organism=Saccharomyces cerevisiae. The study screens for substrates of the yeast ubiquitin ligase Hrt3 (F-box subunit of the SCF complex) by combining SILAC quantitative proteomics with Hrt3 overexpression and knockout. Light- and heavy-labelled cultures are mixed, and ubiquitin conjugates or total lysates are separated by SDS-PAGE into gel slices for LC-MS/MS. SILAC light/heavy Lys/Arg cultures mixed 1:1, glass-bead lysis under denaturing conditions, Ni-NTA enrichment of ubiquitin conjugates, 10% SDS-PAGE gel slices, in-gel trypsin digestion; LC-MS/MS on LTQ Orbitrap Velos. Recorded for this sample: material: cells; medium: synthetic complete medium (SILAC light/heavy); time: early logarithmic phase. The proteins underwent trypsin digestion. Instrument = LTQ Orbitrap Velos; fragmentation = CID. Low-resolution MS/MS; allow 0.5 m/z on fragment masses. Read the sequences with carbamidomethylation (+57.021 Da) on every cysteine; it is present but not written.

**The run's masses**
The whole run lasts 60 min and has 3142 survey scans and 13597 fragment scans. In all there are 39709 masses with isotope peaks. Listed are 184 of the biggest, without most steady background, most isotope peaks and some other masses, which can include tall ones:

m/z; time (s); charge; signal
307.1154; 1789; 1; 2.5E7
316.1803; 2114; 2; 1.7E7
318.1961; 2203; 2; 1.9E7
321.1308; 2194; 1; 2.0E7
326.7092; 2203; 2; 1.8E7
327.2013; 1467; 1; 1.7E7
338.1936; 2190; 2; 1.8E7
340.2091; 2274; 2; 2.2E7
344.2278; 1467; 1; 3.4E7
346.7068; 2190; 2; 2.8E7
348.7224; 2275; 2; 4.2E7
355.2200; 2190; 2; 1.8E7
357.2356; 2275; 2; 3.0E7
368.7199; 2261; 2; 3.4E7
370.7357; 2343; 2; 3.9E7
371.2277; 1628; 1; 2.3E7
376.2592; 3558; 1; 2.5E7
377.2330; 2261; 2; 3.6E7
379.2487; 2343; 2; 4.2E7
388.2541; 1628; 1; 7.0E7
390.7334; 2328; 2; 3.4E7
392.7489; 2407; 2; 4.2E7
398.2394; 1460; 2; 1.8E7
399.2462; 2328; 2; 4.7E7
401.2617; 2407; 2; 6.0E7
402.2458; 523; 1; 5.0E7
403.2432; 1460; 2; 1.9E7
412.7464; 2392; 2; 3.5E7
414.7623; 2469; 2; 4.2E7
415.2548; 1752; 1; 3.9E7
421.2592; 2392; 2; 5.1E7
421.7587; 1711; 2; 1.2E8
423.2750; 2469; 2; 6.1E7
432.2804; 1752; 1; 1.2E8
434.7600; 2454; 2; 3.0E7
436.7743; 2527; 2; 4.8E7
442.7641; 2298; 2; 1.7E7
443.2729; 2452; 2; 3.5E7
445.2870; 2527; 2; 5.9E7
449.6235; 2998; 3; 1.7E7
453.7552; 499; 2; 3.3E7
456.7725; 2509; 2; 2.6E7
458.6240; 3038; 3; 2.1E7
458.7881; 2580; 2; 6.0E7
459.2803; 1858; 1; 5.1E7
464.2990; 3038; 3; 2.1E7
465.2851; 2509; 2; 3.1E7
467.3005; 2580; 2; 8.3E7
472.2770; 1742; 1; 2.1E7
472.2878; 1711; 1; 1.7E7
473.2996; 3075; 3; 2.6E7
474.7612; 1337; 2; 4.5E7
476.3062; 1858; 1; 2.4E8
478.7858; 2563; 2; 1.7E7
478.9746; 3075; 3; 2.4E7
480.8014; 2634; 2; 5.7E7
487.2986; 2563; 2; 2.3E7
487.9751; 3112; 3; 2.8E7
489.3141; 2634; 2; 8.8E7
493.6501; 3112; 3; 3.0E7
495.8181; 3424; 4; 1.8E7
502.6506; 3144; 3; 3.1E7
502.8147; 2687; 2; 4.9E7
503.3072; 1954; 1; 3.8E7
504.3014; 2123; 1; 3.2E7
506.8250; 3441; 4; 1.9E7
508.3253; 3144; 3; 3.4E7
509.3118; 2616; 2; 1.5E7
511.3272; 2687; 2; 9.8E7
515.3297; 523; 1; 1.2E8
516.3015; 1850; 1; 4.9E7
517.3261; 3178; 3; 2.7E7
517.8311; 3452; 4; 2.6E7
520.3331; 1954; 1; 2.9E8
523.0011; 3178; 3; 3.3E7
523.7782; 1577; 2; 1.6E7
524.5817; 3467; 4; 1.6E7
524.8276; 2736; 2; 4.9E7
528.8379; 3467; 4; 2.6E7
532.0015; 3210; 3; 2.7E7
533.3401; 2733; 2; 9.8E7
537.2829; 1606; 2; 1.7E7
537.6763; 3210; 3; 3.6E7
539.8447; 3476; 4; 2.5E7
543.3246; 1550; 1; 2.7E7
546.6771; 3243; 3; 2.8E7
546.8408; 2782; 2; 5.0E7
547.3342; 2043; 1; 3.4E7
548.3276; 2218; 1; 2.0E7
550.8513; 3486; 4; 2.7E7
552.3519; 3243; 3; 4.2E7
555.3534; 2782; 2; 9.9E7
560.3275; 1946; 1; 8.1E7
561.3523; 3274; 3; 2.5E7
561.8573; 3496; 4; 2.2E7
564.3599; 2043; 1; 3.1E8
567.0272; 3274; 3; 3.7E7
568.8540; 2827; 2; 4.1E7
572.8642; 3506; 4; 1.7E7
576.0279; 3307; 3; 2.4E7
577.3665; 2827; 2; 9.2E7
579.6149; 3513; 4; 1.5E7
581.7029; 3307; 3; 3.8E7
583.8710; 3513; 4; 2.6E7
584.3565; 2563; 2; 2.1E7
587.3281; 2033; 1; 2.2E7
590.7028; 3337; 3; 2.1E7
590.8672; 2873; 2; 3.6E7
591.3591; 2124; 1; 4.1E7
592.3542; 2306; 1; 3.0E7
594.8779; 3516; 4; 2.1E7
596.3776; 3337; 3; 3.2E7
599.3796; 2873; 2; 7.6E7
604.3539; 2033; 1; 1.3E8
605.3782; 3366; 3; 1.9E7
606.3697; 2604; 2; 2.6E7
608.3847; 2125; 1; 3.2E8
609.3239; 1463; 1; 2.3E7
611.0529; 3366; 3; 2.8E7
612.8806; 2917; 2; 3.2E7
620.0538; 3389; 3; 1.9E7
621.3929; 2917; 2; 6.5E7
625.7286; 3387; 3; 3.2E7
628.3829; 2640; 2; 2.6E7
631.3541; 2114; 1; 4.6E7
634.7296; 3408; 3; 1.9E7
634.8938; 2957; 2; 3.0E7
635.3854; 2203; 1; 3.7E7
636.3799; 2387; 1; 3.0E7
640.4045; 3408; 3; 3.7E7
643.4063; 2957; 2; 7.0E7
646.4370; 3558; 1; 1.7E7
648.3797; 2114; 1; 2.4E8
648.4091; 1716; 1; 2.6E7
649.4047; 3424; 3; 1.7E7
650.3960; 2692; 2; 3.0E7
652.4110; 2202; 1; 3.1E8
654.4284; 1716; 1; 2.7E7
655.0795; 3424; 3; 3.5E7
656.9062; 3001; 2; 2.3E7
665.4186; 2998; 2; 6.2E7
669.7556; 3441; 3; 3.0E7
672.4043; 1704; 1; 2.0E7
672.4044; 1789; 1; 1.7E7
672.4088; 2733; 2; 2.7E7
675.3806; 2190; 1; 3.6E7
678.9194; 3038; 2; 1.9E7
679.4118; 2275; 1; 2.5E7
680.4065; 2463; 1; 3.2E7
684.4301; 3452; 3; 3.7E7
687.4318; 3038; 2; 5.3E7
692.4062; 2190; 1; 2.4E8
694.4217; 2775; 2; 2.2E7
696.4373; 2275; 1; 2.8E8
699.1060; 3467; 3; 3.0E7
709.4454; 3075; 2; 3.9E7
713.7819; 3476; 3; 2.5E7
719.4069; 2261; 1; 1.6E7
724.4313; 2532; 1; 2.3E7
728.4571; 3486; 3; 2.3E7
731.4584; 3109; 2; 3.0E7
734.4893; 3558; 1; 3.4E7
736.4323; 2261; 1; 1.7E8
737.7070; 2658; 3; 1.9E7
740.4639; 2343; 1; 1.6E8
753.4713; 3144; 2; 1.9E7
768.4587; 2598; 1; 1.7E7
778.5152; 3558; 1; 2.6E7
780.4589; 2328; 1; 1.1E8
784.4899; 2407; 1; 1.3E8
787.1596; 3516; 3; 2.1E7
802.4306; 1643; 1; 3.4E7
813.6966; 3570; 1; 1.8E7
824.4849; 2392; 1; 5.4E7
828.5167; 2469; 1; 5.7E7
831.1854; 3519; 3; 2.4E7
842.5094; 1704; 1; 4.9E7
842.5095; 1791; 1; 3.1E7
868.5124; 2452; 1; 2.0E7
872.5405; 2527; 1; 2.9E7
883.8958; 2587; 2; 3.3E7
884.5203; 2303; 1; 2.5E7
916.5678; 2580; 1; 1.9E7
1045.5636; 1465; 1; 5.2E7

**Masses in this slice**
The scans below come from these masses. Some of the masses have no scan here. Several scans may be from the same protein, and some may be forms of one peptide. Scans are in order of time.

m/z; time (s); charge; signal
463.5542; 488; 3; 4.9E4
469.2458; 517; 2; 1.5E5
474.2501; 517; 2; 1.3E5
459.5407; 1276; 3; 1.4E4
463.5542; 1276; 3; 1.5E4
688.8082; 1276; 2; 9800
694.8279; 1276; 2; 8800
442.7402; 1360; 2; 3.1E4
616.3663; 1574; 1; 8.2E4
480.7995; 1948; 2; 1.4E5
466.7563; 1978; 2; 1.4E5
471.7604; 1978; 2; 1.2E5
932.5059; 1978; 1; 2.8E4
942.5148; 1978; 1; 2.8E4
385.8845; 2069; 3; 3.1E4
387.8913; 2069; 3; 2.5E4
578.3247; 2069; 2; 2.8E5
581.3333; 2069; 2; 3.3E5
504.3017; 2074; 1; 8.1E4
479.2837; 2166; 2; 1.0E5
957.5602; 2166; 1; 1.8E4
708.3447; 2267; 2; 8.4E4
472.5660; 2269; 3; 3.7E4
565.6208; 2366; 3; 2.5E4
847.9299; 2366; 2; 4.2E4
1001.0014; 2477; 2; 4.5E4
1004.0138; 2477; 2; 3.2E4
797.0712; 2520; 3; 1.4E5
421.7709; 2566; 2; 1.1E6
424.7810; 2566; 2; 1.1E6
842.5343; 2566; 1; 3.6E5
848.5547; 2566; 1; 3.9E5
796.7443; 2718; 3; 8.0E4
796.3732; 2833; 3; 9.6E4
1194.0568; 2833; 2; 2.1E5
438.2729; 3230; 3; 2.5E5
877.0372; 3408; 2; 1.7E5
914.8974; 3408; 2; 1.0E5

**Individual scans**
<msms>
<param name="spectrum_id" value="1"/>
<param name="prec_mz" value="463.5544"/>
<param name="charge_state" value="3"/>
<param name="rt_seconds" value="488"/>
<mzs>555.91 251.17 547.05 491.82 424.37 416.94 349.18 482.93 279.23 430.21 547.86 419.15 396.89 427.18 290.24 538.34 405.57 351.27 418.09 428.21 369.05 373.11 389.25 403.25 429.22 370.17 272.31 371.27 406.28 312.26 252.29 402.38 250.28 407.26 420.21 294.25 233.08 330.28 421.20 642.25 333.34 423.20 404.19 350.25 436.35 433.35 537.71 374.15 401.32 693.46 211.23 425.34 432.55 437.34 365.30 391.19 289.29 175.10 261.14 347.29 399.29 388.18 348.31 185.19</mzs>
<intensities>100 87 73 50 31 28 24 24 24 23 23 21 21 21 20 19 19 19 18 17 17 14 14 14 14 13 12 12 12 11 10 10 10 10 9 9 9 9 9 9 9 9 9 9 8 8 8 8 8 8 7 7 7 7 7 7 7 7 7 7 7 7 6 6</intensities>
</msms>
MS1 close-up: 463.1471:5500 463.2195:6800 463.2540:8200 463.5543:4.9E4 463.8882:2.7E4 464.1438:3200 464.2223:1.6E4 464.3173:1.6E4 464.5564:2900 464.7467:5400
Interpretation: DYQGDGK[+6.0201]DVDHK[+6.0201]
Conf.: 0.35
Alternatives: none close
Protein: Glycerol-3-phosphate dehydrogenase [NAD(+)] 2, mitochondrial (GPD2, P41911), if the peptide is right
Fragment matches: y10^2 555.91 | a2 251.17 | y10-18^2 547.05 | y9^2 491.82 | b2 279.23 | y2 290.24 | b3-18 389.25 | y2-18 272.31 | b2-18 261.14

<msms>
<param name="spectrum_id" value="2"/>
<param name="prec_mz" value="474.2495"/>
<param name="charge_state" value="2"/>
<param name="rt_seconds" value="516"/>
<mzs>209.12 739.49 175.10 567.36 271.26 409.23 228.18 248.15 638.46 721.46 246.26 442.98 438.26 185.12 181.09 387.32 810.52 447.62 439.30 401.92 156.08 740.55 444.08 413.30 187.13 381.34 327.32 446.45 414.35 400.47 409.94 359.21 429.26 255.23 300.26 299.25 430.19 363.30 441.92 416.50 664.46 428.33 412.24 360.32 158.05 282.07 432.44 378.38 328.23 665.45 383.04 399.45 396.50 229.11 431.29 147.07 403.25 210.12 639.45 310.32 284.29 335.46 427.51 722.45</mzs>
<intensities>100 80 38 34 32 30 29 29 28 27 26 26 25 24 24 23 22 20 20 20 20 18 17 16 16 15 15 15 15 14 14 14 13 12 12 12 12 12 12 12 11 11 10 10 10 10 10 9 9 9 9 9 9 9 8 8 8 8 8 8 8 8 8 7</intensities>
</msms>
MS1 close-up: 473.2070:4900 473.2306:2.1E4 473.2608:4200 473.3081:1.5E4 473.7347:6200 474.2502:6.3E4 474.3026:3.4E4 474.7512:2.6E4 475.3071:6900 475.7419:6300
Interpretation: HATAPAVDR[+10.0083]
Conf.: 0.99
Alternatives: none close
Protein: Protein SNA3 (SNA3, P14359)
Fragment matches: b2 209.12 | y7 739.49 | y5 567.36 | y6 638.46 | y7-18 721.46 | y1 185.12 | a2 181.09 | y8 810.52 | y7 M+1 740.55 | y2 300.26 | y6 M+1 639.45 | b3 310.32 | y5^2 284.29

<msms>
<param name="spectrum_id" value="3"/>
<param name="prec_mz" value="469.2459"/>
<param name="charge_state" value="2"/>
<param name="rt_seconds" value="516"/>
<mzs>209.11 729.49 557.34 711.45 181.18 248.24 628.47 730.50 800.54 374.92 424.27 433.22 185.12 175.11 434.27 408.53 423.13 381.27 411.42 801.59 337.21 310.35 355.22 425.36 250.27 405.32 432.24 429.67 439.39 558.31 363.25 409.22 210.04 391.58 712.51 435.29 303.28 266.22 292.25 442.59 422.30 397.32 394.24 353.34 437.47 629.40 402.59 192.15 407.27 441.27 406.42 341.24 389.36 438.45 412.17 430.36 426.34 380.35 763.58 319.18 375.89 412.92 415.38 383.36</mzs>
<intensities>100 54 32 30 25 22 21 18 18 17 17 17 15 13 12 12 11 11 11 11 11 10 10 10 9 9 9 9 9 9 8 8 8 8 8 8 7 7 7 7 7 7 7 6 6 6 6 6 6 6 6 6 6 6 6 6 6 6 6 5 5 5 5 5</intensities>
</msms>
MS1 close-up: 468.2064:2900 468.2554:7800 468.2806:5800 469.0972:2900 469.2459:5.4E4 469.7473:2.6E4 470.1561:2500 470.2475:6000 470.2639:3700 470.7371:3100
Relative to scan 2, this peptide measures about 10.01 Da lighter. Recurring here: scan 2's b2 and b3. Moved by the same mass: that scan's y1 to 175.11, y5 to 557.34, y6 to 628.47, y7 to 729.49, y8 to 800.54.
Interpretation: HATAPAVDR
Conf.: 0.99
Alternatives: none close
Protein: Protein SNA3 (SNA3, P14359)
Fragment matches: b2 209.11 | y7 729.49 | y5 557.34 | y7-18 711.45 | a2 181.18 | y6 628.47 | y7 M+1 730.50 | y8 800.54 | y1 175.11 | b4 381.27 | y8 M+1 801.59 | b3 310.35 | y5 M+1 558.31 | b4-18 363.25 | b3-18 292.25 | y6 M+1 629.40 | y3 389.36 | b8 763.58

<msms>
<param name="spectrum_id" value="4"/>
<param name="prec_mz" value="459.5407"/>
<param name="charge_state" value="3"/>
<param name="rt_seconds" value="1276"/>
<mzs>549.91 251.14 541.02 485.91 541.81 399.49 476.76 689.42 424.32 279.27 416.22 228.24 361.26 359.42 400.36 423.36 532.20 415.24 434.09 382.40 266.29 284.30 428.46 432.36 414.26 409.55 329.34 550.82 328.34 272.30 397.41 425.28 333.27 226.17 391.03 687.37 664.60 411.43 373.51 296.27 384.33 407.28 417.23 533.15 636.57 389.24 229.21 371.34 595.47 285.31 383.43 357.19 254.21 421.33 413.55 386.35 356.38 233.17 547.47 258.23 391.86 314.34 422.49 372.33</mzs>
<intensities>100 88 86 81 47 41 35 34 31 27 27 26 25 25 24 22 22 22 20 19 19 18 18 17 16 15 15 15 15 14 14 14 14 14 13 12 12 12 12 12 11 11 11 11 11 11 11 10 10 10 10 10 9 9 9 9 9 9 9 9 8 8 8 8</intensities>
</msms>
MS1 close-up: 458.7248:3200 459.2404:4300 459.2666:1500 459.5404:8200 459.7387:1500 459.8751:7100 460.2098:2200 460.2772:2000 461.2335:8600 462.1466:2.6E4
Interpretation: DYQGDGKDVDHK
Conf.: 0.90
Alternatives: none close
Protein: Glycerol-3-phosphate dehydrogenase [NAD(+)] 2, mitochondrial (GPD2, P41911)
Fragment matches: y10^2 549.91 | a2 251.14 | y9^2 485.91 | y3 399.49 | b2 279.27 | y2 284.30 | b3 407.28 | y6^2 371.34 | b10^2 547.47

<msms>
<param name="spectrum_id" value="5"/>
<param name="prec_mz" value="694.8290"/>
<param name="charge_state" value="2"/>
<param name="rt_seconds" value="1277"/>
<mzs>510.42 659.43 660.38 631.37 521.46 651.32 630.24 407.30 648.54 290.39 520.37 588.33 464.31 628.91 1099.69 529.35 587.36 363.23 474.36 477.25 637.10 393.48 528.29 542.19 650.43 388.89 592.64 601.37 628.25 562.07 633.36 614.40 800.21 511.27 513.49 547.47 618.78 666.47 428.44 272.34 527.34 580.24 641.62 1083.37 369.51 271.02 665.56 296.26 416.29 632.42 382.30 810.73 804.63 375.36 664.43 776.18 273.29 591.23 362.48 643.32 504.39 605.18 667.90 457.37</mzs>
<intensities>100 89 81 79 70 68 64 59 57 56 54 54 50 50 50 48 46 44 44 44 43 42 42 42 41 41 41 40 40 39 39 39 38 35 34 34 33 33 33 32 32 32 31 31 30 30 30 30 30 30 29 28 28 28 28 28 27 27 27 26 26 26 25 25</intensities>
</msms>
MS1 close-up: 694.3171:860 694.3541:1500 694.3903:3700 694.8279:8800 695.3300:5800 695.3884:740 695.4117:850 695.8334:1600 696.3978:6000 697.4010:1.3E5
Interpretation: DYQGDGK[+6.0201]DVDHK[+6.0201]
Conf.: 0.98
Alternatives: none close
Protein: Glycerol-3-phosphate dehydrogenase [NAD(+)] 2, mitochondrial (GPD2, P41911)
Fragment matches: b3 407.30 | y2 290.39 | b4 464.31 | b10 1099.69 | y2-18 272.34 | y7 810.73 | y4 504.39

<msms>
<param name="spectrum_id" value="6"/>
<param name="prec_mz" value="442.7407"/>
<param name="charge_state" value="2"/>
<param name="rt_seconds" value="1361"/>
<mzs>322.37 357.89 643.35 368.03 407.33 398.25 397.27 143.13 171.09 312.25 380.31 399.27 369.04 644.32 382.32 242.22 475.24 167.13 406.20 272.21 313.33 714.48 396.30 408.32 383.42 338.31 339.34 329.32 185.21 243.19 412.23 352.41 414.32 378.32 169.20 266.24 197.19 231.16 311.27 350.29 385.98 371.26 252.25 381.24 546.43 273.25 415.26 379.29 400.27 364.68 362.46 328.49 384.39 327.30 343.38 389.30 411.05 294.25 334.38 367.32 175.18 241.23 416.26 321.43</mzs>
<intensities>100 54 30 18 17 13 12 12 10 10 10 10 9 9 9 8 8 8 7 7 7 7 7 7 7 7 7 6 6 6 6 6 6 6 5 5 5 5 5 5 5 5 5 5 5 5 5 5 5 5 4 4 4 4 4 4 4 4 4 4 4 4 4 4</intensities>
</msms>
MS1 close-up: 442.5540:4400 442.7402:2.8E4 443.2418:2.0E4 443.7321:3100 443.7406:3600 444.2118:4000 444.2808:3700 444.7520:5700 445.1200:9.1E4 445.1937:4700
Interpretation: GLAPAYHR
Conf.: 0.99
Alternatives: none close
Protein: Nicotinamide/nicotinic acid mononucleotide adenylyltransferase 2 (NMA2, P53204)
Fragment matches: y5^2 322.37 | y6^2 357.89 | y5 643.35 | a2 143.13 | b2 171.09 | y2 312.25 | y5 M+1 644.32 | a5 382.32 | b3 242.22 | y3 475.24 | y6 714.48 | y2-18 294.25 | y1 175.18

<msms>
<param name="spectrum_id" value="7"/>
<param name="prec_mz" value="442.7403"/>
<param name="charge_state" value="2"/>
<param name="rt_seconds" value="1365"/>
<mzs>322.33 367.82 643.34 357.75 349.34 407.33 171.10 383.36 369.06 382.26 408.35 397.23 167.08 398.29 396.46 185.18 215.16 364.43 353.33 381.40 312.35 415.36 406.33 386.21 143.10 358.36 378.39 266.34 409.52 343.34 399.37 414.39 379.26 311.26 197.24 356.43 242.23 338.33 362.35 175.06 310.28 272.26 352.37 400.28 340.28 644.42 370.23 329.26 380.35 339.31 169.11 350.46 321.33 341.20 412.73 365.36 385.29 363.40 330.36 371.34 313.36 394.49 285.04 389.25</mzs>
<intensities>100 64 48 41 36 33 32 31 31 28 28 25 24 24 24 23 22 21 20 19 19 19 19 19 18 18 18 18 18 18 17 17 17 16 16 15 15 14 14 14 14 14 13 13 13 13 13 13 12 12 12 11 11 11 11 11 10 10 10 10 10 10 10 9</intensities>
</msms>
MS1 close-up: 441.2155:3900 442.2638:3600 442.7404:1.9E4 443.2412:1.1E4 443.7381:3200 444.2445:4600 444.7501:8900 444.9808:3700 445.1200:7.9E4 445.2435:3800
The same precursor as scan 6 and at about the same time. Shared peaks include that scan's b2, b3, y1, y2, y5, y5^2 and y6^2.
Interpretation: GLAPAYHR
Conf.: 0.95
Alternatives: none close
Protein: Nicotinamide/nicotinic acid mononucleotide adenylyltransferase 2 (NMA2, P53204)
Fragment matches: y5^2 322.33 | y5 643.34 | y6^2 357.75 | b2 171.10 | y2 312.35 | a2 143.10 | b3 242.23 | y1 175.06 | y5 M+1 644.42

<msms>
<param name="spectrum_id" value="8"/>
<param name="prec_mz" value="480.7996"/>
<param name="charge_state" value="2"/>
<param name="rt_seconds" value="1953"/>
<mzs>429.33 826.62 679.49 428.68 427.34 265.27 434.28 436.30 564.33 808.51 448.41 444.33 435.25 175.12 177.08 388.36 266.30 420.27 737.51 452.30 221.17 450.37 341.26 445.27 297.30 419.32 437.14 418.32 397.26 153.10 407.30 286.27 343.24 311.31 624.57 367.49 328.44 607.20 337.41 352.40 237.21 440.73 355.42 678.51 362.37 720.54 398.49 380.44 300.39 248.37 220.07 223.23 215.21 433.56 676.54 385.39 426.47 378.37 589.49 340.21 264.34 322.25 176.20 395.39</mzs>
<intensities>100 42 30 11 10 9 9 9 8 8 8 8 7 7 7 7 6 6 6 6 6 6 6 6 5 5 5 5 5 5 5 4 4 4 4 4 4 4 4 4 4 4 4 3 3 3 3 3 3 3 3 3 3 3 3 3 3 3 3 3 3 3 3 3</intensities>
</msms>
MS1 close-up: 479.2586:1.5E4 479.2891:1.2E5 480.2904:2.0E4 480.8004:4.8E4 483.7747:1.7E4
Interpretation: K[+6.0201]FDVQLAK[+6.0201]
Conf.: 0.99
Alternatives: none close
Protein: SEC14 cytosolic factor (SEC14, P24280)
Fragment matches: y7 826.62 | y6 679.49 | b2-17 265.27 | y5 564.33 | b7 808.51 | b6 737.51 | b3 397.26 | y3 337.41 | b6-17 720.54 | b2-18 264.34

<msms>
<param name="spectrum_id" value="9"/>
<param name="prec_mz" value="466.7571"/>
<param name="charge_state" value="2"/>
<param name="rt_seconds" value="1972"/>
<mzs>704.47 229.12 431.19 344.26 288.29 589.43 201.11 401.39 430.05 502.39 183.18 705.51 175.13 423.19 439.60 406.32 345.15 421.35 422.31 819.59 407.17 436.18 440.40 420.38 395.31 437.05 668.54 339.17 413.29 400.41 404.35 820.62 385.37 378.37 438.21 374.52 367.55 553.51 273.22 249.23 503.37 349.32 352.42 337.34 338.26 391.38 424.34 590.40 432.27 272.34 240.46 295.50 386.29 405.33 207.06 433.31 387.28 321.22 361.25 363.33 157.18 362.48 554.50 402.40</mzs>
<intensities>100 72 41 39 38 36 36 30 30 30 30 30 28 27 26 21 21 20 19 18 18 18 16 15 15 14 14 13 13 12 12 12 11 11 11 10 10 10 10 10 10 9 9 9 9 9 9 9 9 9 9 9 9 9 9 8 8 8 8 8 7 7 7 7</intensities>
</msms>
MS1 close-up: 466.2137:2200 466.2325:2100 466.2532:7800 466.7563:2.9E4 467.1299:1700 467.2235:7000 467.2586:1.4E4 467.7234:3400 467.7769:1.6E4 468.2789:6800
Interpretation: LDDSTLLR
Conf.: 0.99
Alternatives: none close
Protein: SEC14 cytosolic factor (SEC14, P24280) (or a close relative)
Fragment matches: y6 704.47 | b2 229.12 | b4 431.19 | b3 344.26 | y2 288.29 | y5 589.43 | a2 201.11 | y3 401.39 | y4 502.39 | y6 M+1 705.51 | y1 175.13 | y7 819.59 | b4-18 413.29 | y7 M+1 820.62 | y4 M+1 503.37 | y5 M+1 590.40 | b4 M+1 432.27 | y5^2 295.50 | y1-18 157.18 | y3 M+1 402.40

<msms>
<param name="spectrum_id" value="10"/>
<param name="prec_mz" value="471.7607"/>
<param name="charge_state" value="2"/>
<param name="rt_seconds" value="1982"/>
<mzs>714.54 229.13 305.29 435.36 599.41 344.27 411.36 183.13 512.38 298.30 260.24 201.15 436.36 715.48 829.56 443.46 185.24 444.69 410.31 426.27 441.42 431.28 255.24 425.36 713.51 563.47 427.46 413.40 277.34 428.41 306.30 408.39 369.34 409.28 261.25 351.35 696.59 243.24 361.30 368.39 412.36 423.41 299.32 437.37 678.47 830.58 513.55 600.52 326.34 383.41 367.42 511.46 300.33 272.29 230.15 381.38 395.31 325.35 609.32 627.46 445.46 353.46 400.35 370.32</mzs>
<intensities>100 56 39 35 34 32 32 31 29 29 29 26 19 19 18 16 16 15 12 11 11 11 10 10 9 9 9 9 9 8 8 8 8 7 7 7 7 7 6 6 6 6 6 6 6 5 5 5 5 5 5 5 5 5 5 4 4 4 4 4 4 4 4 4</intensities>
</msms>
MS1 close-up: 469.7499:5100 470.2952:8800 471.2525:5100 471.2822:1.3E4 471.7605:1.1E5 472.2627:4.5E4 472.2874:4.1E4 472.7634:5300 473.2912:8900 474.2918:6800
Compared with scan 9, the neutral mass is about 10.01 Da heavier. Shared peaks include scan 9's b2, b3 and b4. Shifted by that mass: that scan's y1 to 185.24, y2 to 298.30, y3 to 411.36, y4 to 512.38, y5 to 599.41.
Interpretation: LDDSTLLR[+10.0083]
Conf.: 0.99
Alternatives: none close
Protein: SEC14 cytosolic factor (SEC14, P24280) (or a close relative)
Fragment matches: y6 714.54 | b2 229.13 | y5 599.41 | b3 344.27 | y3 411.36 | y4 512.38 | y2 298.30 | a2 201.15 | y6 M+1 715.48 | y7 829.56 | y1 185.24 | b4 431.28 | y3 M+1 412.36 | y7 M+1 830.58 | y4 M+1 513.55 | y5 M+1 600.52 | b3-18 326.34 | b6-18 627.46

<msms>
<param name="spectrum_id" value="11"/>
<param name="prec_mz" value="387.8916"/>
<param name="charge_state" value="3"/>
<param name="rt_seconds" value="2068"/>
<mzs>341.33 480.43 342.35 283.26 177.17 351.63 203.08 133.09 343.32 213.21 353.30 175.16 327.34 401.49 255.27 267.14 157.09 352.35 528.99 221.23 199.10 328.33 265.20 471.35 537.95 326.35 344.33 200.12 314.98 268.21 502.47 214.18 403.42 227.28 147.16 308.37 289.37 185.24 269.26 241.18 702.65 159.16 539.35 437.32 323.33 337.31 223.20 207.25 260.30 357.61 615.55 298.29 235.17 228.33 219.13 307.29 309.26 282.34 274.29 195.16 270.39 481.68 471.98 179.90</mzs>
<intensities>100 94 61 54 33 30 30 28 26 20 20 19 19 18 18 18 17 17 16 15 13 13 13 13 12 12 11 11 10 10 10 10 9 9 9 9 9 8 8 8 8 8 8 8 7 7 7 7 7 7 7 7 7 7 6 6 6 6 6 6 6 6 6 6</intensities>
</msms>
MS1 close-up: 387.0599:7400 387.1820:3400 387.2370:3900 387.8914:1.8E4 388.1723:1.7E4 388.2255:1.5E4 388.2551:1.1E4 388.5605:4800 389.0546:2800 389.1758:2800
Interpretation: SDSAVSIVHLK[+6.0201]
Conf.: 0.99
Alternatives: none close
Protein: Glycerol-3-phosphate dehydrogenase [NAD(+)] 2, mitochondrial (GPD2, P41911)
Fragment matches: y9^2 480.43 | y6^2 351.63 | b2 203.08 | a2 175.16 | y7^2 401.49 | y10^2 537.95 | y4 502.47 | y3 403.42 | y5^2 308.37 | y6 702.65 | y5 615.55 | b6^2 274.29

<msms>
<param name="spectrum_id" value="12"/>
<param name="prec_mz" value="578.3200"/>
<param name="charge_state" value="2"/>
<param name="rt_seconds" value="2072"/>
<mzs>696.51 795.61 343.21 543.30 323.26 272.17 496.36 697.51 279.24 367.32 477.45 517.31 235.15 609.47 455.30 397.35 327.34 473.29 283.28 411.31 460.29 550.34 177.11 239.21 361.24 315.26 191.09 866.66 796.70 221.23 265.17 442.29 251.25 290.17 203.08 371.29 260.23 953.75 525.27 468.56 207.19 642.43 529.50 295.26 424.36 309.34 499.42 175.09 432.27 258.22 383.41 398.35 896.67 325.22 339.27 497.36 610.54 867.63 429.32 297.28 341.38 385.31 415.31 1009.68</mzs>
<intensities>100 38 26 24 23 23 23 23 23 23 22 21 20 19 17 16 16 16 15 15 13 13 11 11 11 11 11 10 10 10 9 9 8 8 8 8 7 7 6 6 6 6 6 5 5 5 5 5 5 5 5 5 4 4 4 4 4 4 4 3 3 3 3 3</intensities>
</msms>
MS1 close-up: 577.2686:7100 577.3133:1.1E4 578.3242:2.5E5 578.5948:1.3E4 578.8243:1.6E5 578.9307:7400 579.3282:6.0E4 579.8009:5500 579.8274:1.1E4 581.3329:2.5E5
Compared with scan 11, this peptide measures about 6.03 Da lighter. Shared peaks include scan 11's b2. Shifted by that mass, divided by the ion's charge: scan 11's y3 to 397.35, y4 to 496.36, y5 to 609.47, y6 to 696.51, y9^2 to 477.45.
Interpretation: SDSAVSIVHLK
Conf.: 0.99
Alternatives: none close
Protein: Glycerol-3-phosphate dehydrogenase [NAD(+)] 2, mitochondrial (GPD2, P41911)
Fragment matches: y6 696.51 | y7 795.61 | b4-18 343.21 | b3-18 272.17 | y4 496.36 | y6 M+1 697.51 | y9^2 477.45 | y5 609.47 | y3 397.35 | b5 460.29 | b4 361.24 | y8 866.66 | y7 M+1 796.70 | b5-18 442.29 | b3 290.17 | b2 203.08 | y2 260.23 | y9 953.75 | b7-18 642.43 | a2 175.09 | a5 432.27 | b9 896.67 | y4 M+1 497.36 | y5 M+1 610.54 | y8 M+1 867.63 | b10 1009.68

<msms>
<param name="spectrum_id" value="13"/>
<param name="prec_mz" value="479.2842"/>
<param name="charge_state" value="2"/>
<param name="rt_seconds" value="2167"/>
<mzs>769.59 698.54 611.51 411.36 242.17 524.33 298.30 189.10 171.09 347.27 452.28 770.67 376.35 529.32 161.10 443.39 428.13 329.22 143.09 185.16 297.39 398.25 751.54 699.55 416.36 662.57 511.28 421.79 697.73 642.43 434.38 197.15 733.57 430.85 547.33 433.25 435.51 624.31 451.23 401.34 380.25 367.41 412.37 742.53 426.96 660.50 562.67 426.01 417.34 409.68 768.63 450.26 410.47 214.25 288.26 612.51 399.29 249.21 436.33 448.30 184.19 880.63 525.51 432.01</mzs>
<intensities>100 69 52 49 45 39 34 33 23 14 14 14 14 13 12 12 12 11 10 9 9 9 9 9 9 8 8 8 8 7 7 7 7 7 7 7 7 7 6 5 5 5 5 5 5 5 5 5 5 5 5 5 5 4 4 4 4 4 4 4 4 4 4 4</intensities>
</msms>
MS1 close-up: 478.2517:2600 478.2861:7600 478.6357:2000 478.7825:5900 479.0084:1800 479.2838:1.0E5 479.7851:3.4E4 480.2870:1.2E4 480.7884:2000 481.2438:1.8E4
Interpretation: STASSLLLR[+10.0083]
Conf.: 0.99
Alternatives: none close
Protein: Ubiquitin-conjugating enzyme E2-34 kDa (CDC34, P14682)
Fragment matches: y7 769.59 | y6 698.54 | y5 611.51 | y3 411.36 | b3-18 242.17 | y4 524.33 | y2 298.30 | b2 189.10 | b2-18 171.09 | b4 347.27 | y7 M+1 770.67 | y7-18^2 376.35 | b6-18 529.32 | a2 161.10 | b4-18 329.22 | y1 185.16 | y5-18^2 297.39 | y7-18 751.54 | y6 M+1 699.55 | b7-18 642.43 | b5 434.38 | b6 547.33 | y3 M+1 412.37 | b7 660.50 | y5 M+1 612.51 | y4 M+1 525.51

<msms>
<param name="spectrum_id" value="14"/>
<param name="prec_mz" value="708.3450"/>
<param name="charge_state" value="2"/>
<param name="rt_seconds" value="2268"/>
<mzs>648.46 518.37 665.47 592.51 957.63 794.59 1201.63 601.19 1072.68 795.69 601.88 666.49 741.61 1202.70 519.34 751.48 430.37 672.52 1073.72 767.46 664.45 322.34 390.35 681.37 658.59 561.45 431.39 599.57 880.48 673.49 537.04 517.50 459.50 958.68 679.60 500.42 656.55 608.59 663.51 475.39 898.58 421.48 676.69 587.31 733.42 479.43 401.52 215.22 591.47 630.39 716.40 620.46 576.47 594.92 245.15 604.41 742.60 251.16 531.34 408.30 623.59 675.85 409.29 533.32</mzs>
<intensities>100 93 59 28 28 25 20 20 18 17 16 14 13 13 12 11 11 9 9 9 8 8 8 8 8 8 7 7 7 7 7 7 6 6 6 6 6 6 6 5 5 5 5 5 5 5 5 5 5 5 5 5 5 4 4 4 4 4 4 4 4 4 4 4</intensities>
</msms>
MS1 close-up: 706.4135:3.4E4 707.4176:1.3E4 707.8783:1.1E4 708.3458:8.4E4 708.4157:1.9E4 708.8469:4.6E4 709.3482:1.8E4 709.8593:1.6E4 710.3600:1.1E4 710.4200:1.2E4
Interpretation: TIEDYEFPVHR[+10.0083]
Conf.: 0.99
Alternatives: none close
Protein: Nicotinamide/nicotinic acid mononucleotide adenylyltransferase 2 (NMA2, P53204)
Fragment matches: y5-17 648.46 | y4 518.37 | y5 665.47 | y9-18^2 592.51 | y7 957.63 | y6 794.59 | y9 1201.63 | y8 1072.68 | y5 M+1 666.49 | y9 M+1 1202.70 | y4 M+1 519.34 | b6 751.48 | y8 M+1 1073.72 | y2 322.34 | b7-18 880.48 | y8^2 537.04 | y7 M+1 958.68 | y4-18 500.42 | b7 898.58 | y3 421.48 | b6-18 733.42 | y7^2 479.43 | b2 215.22 | b5-18 604.41

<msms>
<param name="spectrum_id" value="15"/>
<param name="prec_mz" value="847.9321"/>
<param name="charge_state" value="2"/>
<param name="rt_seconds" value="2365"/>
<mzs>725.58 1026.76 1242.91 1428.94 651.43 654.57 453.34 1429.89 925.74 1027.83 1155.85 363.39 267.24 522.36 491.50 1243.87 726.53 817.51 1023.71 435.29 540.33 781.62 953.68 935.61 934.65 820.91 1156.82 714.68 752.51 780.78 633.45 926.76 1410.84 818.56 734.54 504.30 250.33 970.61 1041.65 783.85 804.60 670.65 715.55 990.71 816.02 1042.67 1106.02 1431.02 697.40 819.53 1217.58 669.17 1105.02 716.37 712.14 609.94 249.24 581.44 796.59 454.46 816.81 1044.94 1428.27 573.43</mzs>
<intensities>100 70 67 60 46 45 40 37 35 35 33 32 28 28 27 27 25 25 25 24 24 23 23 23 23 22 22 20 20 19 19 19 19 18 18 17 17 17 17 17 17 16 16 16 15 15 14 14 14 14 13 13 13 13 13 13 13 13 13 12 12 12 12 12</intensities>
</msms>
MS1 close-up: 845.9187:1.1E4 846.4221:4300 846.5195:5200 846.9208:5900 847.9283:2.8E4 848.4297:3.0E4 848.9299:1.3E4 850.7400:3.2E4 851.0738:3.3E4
Interpretation: EHWSETTVAYQLPK[+6.0201]
Conf.: 0.90
Alternatives: none close
Protein: Glycerol-3-phosphate dehydrogenase [NAD(+)] 2, mitochondrial (GPD2, P41911)
Fragment matches: y6 725.58 | y9 1026.76 | y11 1242.91 | y12 1428.94 | b5-18 651.43 | y5 654.57 | b3 453.34 | y12 M+1 1429.89 | y8 925.74 | y9 M+1 1027.83 | y10 1155.85 | y3 363.39 | b2 267.24 | b4-18 522.36 | y4 491.50 | y11 M+1 1243.87 | y6 M+1 726.53 | b9-18 1023.71 | b3-18 435.29 | b4 540.33 | y10 M+1 1156.82 | b6-18 752.51 | y8 M+1 926.76 | y2 250.33 | b8 970.61 | b9 1041.65 | y13^2 783.85 | b2-18 249.24 | b3 M+1 454.46

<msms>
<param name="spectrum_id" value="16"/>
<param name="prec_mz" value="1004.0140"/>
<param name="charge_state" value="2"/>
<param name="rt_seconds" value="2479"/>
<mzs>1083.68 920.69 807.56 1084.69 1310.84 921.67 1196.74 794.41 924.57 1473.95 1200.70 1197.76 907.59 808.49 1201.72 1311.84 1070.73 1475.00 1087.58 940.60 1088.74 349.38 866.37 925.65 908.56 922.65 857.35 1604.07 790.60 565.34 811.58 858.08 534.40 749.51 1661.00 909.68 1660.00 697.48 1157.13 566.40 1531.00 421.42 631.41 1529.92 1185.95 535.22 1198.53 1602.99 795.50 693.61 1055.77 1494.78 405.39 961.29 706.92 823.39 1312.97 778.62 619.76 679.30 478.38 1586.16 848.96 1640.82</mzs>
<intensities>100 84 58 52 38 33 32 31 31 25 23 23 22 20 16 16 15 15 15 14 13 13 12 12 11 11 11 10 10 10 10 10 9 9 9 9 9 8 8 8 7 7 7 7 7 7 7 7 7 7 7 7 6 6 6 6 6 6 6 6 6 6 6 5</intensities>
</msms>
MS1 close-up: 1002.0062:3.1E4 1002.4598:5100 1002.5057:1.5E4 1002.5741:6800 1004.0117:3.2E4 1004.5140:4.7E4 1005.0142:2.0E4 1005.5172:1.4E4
Interpretation: YIQEYNLYINQSEPVK[+6.0201]
Conf.: 0.99
Alternatives: none close
Protein: Nicotinamide/nicotinic acid mononucleotide adenylyltransferase 2 (NMA2, P53204)
Fragment matches: y9 1083.68 | y8 920.69 | y7 807.56 | y9 M+1 1084.69 | y11 1310.84 | y8 M+1 921.67 | y10 1196.74 | b6-17 794.41 | b7 924.57 | y12 1473.95 | b9 1200.70 | y10 M+1 1197.76 | b7-17 907.59 | y7 M+1 808.49 | b9 M+1 1201.72 | y11 M+1 1311.84 | y12 M+1 1475.00 | b8 1087.58 | y3 349.38 | y14^2 866.37 | b7 M+1 925.65 | b7-17 M+1 908.56 | y7-17 790.60 | y5 565.34 | b6 811.58 | b4 534.40 | b5 697.48 | b12 M+1 1531.00 | b12 1529.92 | y13 1602.99 | b6-17 M+1 795.50 | y6 693.61 | b3 405.39 | b5-18 679.30 | y4 478.38 | b13-18 1640.82

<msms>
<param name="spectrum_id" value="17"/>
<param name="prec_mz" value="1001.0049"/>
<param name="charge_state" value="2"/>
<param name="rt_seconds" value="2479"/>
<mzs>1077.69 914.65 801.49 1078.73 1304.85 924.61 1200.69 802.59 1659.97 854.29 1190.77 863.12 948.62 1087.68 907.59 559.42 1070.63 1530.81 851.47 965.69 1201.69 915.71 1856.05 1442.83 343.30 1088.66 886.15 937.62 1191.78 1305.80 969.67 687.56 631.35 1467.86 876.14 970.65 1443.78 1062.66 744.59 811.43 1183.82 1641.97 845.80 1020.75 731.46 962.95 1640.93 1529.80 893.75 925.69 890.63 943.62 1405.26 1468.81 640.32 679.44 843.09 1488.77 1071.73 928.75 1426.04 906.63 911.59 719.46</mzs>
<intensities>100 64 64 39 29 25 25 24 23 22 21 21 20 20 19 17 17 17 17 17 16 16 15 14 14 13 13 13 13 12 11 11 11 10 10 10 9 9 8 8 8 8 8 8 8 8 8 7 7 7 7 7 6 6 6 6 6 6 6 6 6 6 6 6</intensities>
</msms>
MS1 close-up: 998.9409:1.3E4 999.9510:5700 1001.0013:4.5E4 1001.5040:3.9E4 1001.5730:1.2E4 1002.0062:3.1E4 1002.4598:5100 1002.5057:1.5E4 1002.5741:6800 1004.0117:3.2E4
Relative to scan 16, the neutral mass is about 6.02 Da lighter. The peaks in common include scan 16's b6, b7, b8, b9 and b12. Moved by the same mass: that scan's y3 to 343.30, y5 to 559.42, y6 to 687.56, y7 to 801.49, y8 to 914.65.
Interpretation: YIQEYNLYINQSEPVK
Conf.: 0.99
Alternatives: none close
Protein: Nicotinamide/nicotinic acid mononucleotide adenylyltransferase 2 (NMA2, P53204)
Fragment matches: y9 1077.69 | y8 914.65 | y7 801.49 | y9 M+1 1078.73 | y11 1304.85 | b7 924.61 | b9 1200.69 | y7 M+1 802.59 | y14-18^2 854.29 | y10 1190.77 | y14^2 863.12 | b8 1087.68 | b7-17 907.59 | y5 559.42 | b8-17 1070.63 | b9 M+1 1201.69 | y8 M+1 915.71 | b11 1442.83 | y3 343.30 | b8 M+1 1088.66 | y10 M+1 1191.78 | y11 M+1 1305.80 | y6 687.56 | y12 1467.86 | b11 M+1 1443.78 | b6 811.43 | b13-18 M+1 1641.97 | b13-18 1640.93 | b12 1529.80 | b7 M+1 925.69 | y12 M+1 1468.81 | b5-18 679.44 | b8-17 M+1 1071.73 | b7-18 906.63

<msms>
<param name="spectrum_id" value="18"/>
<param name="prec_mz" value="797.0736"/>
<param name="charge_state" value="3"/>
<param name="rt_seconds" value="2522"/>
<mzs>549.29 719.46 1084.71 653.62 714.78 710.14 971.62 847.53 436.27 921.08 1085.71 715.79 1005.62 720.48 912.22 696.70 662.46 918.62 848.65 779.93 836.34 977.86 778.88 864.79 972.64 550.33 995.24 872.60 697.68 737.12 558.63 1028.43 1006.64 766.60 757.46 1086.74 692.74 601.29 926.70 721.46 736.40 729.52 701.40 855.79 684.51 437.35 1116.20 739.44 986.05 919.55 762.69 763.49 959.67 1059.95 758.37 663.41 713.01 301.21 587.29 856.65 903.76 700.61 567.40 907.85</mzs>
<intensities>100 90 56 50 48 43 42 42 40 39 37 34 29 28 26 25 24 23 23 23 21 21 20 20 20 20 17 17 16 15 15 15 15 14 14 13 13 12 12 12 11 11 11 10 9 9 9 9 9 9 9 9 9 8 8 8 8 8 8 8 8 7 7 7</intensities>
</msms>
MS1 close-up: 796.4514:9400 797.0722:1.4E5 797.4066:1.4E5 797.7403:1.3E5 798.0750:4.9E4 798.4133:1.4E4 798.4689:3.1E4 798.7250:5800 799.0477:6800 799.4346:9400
Interpretation: SALEAEKELLN[+0.9840]GQSAQGIITCR
Conf.: 0.90
Alternatives: none close
Protein: Glycerol-3-phosphate dehydrogenase [NAD(+)] 2, mitochondrial (GPD2, P41911)
Fragment matches: y4 549.29 | y6 719.46 | b10 1084.71 | y12^2 653.62 | y13^2 710.14 | b9 971.62 | y7 847.53 | y3 436.27 | b18^2 921.08 | b10 M+1 1085.71 | y9 1005.62 | y6 M+1 720.48 | b18-18^2 912.22 | y5 662.46 | y8 918.62 | y7 M+1 848.65 | b16^2 836.34 | b19^2 977.86 | b17^2 864.79 | b9 M+1 972.64 | y4 M+1 550.33 | y18^2 995.24 | b20^2 1028.43 | y9 M+1 1006.64 | y14^2 766.60 | b6 601.29 | b14^2 736.40 | b7 729.52 | y3 M+1 437.35 | y20^2 1116.20 | y8 M+1 919.55 | y17^2 959.67 | y19^2 1059.95 | y5 M+1 663.41 | y10^2 567.40

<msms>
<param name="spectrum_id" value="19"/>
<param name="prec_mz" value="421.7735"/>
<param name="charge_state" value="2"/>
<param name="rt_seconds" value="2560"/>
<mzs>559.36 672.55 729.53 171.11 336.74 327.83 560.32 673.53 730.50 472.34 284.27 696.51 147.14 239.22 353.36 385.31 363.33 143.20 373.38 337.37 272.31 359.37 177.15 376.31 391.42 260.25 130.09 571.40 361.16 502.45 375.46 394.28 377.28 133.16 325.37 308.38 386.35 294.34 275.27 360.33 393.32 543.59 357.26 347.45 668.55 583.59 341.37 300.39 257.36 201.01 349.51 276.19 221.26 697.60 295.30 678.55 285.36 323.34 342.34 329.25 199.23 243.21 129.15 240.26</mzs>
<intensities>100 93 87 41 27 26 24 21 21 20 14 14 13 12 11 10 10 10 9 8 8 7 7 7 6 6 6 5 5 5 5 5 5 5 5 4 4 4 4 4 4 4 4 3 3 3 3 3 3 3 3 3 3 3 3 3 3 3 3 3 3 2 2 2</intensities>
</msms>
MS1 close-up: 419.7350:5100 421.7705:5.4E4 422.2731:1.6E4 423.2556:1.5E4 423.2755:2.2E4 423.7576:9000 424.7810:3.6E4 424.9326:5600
Interpretation: LGLGEIIK
Conf.: 0.90
Alternatives: none close
Protein: Glycerol-3-phosphate dehydrogenase [NAD(+)] 2, mitochondrial (GPD2, P41911)
Fragment matches: y5 559.36 | y6 672.55 | y7 729.53 | b2 171.11 | y6^2 336.74 | y6-18^2 327.83 | y5 M+1 560.32 | y6 M+1 673.53 | y7 M+1 730.50 | b3 284.27 | b7 696.51 | y1 147.14 | a2 143.20 | y3 373.38 | y2 260.25 | y4 502.45 | b4 341.37 | b7 M+1 697.60 | b7-18 678.55 | b4-18 323.34 | y1-18 129.15

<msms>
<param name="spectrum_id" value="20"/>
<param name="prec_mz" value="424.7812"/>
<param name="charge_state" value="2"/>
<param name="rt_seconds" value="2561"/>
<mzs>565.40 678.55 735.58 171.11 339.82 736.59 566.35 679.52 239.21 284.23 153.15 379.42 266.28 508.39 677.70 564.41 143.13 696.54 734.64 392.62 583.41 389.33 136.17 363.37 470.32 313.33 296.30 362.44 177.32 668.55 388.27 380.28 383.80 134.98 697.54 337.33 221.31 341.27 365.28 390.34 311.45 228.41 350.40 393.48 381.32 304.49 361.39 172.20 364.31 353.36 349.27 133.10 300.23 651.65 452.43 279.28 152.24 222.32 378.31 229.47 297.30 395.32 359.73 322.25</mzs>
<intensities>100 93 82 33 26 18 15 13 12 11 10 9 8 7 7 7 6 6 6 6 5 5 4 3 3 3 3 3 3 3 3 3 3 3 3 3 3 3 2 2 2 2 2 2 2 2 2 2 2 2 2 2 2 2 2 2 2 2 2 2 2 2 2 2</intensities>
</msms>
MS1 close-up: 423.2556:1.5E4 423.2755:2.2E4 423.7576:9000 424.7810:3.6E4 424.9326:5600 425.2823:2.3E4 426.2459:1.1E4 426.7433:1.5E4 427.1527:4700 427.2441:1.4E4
Against scan 19, this peptide measures about 6.02 Da heavier. Recurring here: scan 19's b2, b3, b4 and b7. Shifted by that mass, divided by the ion's charge: scan 19's y3 to 379.42, y4 to 508.39, y5 to 565.40, y6 to 678.55, y6^2 to 339.82.
Interpretation: LGLGEIIK[+6.0201]
Conf.: 0.99
Alternatives: none close
Protein: Glycerol-3-phosphate dehydrogenase [NAD(+)] 2, mitochondrial (GPD2, P41911)
Fragment matches: y5 565.40 | y6 678.55 | y7 735.58 | b2 171.11 | y6^2 339.82 | y7 M+1 736.59 | y5 M+1 566.35 | y6 M+1 679.52 | b3 284.23 | y1 or b2-18 153.15 | y3 379.42 | y2 or b3-18 266.28 | y4 508.39 | a2 143.13 | b7 696.54 | b6 583.41 | y1-17 136.17 | b5 470.32 | a4 313.33 | y3 M+1 380.28 | b7 M+1 697.54 | b4 341.27 | y3-18 361.39

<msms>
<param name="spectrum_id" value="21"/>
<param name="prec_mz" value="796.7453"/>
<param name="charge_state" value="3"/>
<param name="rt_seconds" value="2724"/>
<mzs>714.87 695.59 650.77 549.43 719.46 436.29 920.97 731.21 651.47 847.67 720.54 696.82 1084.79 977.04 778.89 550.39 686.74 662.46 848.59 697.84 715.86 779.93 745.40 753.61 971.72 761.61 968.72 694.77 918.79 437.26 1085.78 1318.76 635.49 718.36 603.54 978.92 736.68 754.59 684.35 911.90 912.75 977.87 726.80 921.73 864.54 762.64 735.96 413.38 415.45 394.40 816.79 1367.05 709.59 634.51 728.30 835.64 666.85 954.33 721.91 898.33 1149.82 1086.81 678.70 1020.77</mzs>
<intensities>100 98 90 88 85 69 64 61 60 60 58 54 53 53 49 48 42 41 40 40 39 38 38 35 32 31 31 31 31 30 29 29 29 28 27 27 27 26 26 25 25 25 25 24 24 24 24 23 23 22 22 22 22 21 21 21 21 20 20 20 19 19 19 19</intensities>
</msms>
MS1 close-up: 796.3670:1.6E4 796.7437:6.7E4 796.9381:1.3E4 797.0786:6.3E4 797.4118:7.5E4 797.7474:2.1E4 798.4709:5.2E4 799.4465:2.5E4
Against scan 18, this peptide measures about 0.98 Da lighter. Shared peaks include scan 18's b14^2, b18^2, y3, y4, y5, y6, y7 and y8.
Interpretation: SALEAEKELLNGQSAQGIITCR
Conf.: 0.90
Alternatives: none close
Protein: Glycerol-3-phosphate dehydrogenase [NAD(+)] 2, mitochondrial (GPD2, P41911)
Fragment matches: y4 549.43 | y6 719.46 | y3 436.29 | b18^2 920.97 | y7 847.67 | b10 1084.79 | b19^2 977.04 | y5 662.46 | y7 M+1 848.59 | b9 971.72 | y8 918.79 | b10 M+1 1085.78 | b18-18^2 911.90 | b14^2 735.96 | y13^2 709.59 | b16^2 835.64

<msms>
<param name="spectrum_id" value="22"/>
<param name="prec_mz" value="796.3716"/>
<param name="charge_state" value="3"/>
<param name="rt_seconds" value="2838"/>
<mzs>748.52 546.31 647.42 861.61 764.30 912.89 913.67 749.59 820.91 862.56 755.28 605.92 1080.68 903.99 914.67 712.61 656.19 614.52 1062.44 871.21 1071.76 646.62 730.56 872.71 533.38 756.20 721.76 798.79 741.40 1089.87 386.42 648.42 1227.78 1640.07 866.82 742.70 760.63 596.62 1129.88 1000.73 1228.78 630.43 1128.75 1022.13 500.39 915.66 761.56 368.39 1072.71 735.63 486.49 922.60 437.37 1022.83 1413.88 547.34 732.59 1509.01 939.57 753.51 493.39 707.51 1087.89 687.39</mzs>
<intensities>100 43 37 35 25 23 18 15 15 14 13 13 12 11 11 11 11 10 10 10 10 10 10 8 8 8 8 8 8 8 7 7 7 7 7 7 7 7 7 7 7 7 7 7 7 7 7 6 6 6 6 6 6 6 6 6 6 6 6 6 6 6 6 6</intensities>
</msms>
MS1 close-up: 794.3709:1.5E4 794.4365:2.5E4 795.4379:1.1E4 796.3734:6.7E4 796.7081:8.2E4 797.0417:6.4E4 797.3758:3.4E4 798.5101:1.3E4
Interpretation: VETYYQESAGVADLITTCSGGR[+10.0083]
Conf.: 0.99
Alternatives: none close
Protein: Glycerol-3-phosphate dehydrogenase [NAD(+)] 2, mitochondrial (GPD2, P41911)
Fragment matches: y7 748.52 | y5 546.31 | y6 647.42 | y8 861.61 | b14^2 764.30 | b17-18^2 912.89 | y7 M+1 749.59 | y8 M+1 862.56 | b14-18^2 755.28 | b11^2 614.52 | b16^2 871.21 | b9 or y10-18 1071.76 | y7-18 730.56 | y10 1089.87 | y4 386.42 | y6 M+1 648.42 | b11 1227.78 | b15 1640.07 | y17^2 866.82 | b8 1000.73 | b11 M+1 1228.78 | b10 1128.75 | y4-18 368.39 | b13 1413.88 | y5 M+1 547.34 | b4 493.39 | b13^2 707.51

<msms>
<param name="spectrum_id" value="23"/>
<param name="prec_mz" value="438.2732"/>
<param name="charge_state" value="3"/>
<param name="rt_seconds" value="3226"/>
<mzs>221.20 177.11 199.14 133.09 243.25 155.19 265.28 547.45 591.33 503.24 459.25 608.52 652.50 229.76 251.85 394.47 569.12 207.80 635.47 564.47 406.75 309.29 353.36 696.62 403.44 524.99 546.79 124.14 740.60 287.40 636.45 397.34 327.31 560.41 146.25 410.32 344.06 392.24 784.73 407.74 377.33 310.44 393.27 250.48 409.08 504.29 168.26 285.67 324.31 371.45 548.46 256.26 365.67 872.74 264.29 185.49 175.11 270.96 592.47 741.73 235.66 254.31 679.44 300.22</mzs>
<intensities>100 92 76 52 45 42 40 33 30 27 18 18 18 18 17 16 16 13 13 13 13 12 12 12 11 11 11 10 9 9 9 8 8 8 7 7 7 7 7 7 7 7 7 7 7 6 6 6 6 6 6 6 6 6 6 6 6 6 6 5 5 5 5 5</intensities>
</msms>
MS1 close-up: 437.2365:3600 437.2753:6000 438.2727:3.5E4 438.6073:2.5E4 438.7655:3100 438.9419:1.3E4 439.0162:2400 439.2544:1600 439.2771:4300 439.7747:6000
Interpretation: K[+8.0142]FLLTEQK[+8.0142]GPK[+8.0142]
Conf.: 0.80
Alternatives: none close
Protein: Arrestin-related trafficking adapter 3 (ALY2, P47029), if the peptide is right
Fragment matches: b3^2 199.14 | y1 155.19 | b8^2 503.24 | y8^2 459.25 | y3 309.29 | b6 740.60 | y5^2 287.40 | b3 397.34 | b6 M+1 741.73

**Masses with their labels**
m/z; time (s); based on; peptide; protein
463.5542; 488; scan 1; DYQGDGK[+6.0201]DVDHK[+6.0201] (only a guess); GPD2, if the peptide is right
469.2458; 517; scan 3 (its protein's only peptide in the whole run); HATAPAVDR; SNA3 (rests on one peptide)
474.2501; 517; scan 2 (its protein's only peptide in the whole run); HATAPAVDR[+10.0083]; SNA3 (rests on one peptide)
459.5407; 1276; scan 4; DYQGDGKDVDHK; GPD2
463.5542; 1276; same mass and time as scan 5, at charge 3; DYQGDGK[+6.0201]DVDHK[+6.0201]; GPD2
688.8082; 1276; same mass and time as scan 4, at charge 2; DYQGDGKDVDHK; GPD2
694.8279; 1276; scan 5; DYQGDGK[+6.0201]DVDHK[+6.0201]; GPD2
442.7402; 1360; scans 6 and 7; GLAPAYHR; NMA2
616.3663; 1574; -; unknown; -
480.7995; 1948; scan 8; K[+6.0201]FDVQLAK[+6.0201]; SEC14
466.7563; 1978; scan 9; LDDSTLLR; SEC14 (or a close relative)
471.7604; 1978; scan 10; LDDSTLLR[+10.0083]; SEC14 (or a close relative)
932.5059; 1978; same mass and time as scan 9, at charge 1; LDDSTLLR; SEC14 (or a close relative)
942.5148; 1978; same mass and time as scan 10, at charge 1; LDDSTLLR[+10.0083]; SEC14 (or a close relative)
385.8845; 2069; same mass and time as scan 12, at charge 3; SDSAVSIVHLK; GPD2
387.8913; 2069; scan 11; SDSAVSIVHLK[+6.0201]; GPD2
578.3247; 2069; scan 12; SDSAVSIVHLK; GPD2
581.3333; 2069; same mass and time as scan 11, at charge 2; SDSAVSIVHLK[+6.0201]; GPD2
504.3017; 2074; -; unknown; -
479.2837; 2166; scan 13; STASSLLLR[+10.0083]; CDC34
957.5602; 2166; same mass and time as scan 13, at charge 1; STASSLLLR[+10.0083]; CDC34
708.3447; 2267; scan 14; TIEDYEFPVHR[+10.0083]; NMA2
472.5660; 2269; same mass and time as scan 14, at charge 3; TIEDYEFPVHR[+10.0083]; NMA2
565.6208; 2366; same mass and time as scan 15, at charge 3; EHWSETTVAYQLPK[+6.0201]; GPD2
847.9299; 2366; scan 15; EHWSETTVAYQLPK[+6.0201]; GPD2
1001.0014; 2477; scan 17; YIQEYNLYINQSEPVK; NMA2
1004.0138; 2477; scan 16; YIQEYNLYINQSEPVK[+6.0201]; NMA2
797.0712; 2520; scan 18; SALEAEKELLN[+0.9840]GQSAQGIITCR; GPD2
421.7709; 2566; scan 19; LGLGEIIK; GPD2
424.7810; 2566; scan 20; LGLGEIIK[+6.0201]; GPD2
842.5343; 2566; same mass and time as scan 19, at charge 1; LGLGEIIK; GPD2
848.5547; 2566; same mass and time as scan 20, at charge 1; LGLGEIIK[+6.0201]; GPD2
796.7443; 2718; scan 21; SALEAEKELLNGQSAQGIITCR; GPD2
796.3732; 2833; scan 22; VETYYQESAGVADLITTCSGGR[+10.0083]; GPD2
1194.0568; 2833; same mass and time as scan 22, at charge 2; VETYYQESAGVADLITTCSGGR[+10.0083]; GPD2
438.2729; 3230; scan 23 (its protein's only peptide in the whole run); K[+8.0142]FLLTEQK[+8.0142]GPK[+8.0142] (uncertain); ALY2, if the peptide is right (rests on one peptide)
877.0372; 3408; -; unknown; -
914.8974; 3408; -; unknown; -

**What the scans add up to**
- Scans 4, 5, 11, 12, 15, 18, 19, 20, 21 and 22: 6 peptides of Glycerol-3-phosphate dehydrogenase [NAD(+)] 2, mitochondrial (GPD2, P41911). These scans cover residues 70-80, 240-265, 320-327, 338-359 and 373-394 of its 440 residues. Scan 1 may belong here too.
- Scans 6, 7, 14, 16 and 17: 3 peptides of Nicotinamide/nicotinic acid mononucleotide adenylyltransferase 2 (NMA2, P53204). These scans cover residues 137-147, 210-217 and 373-388 of its 395 residues.
- Scans 8, 9 and 10: 2 peptides of SEC14 cytosolic factor (SEC14, P24280). These scans cover residues 53-60 and 66-73 of its 304 residues. 1 of the peptides could also come from a close relative.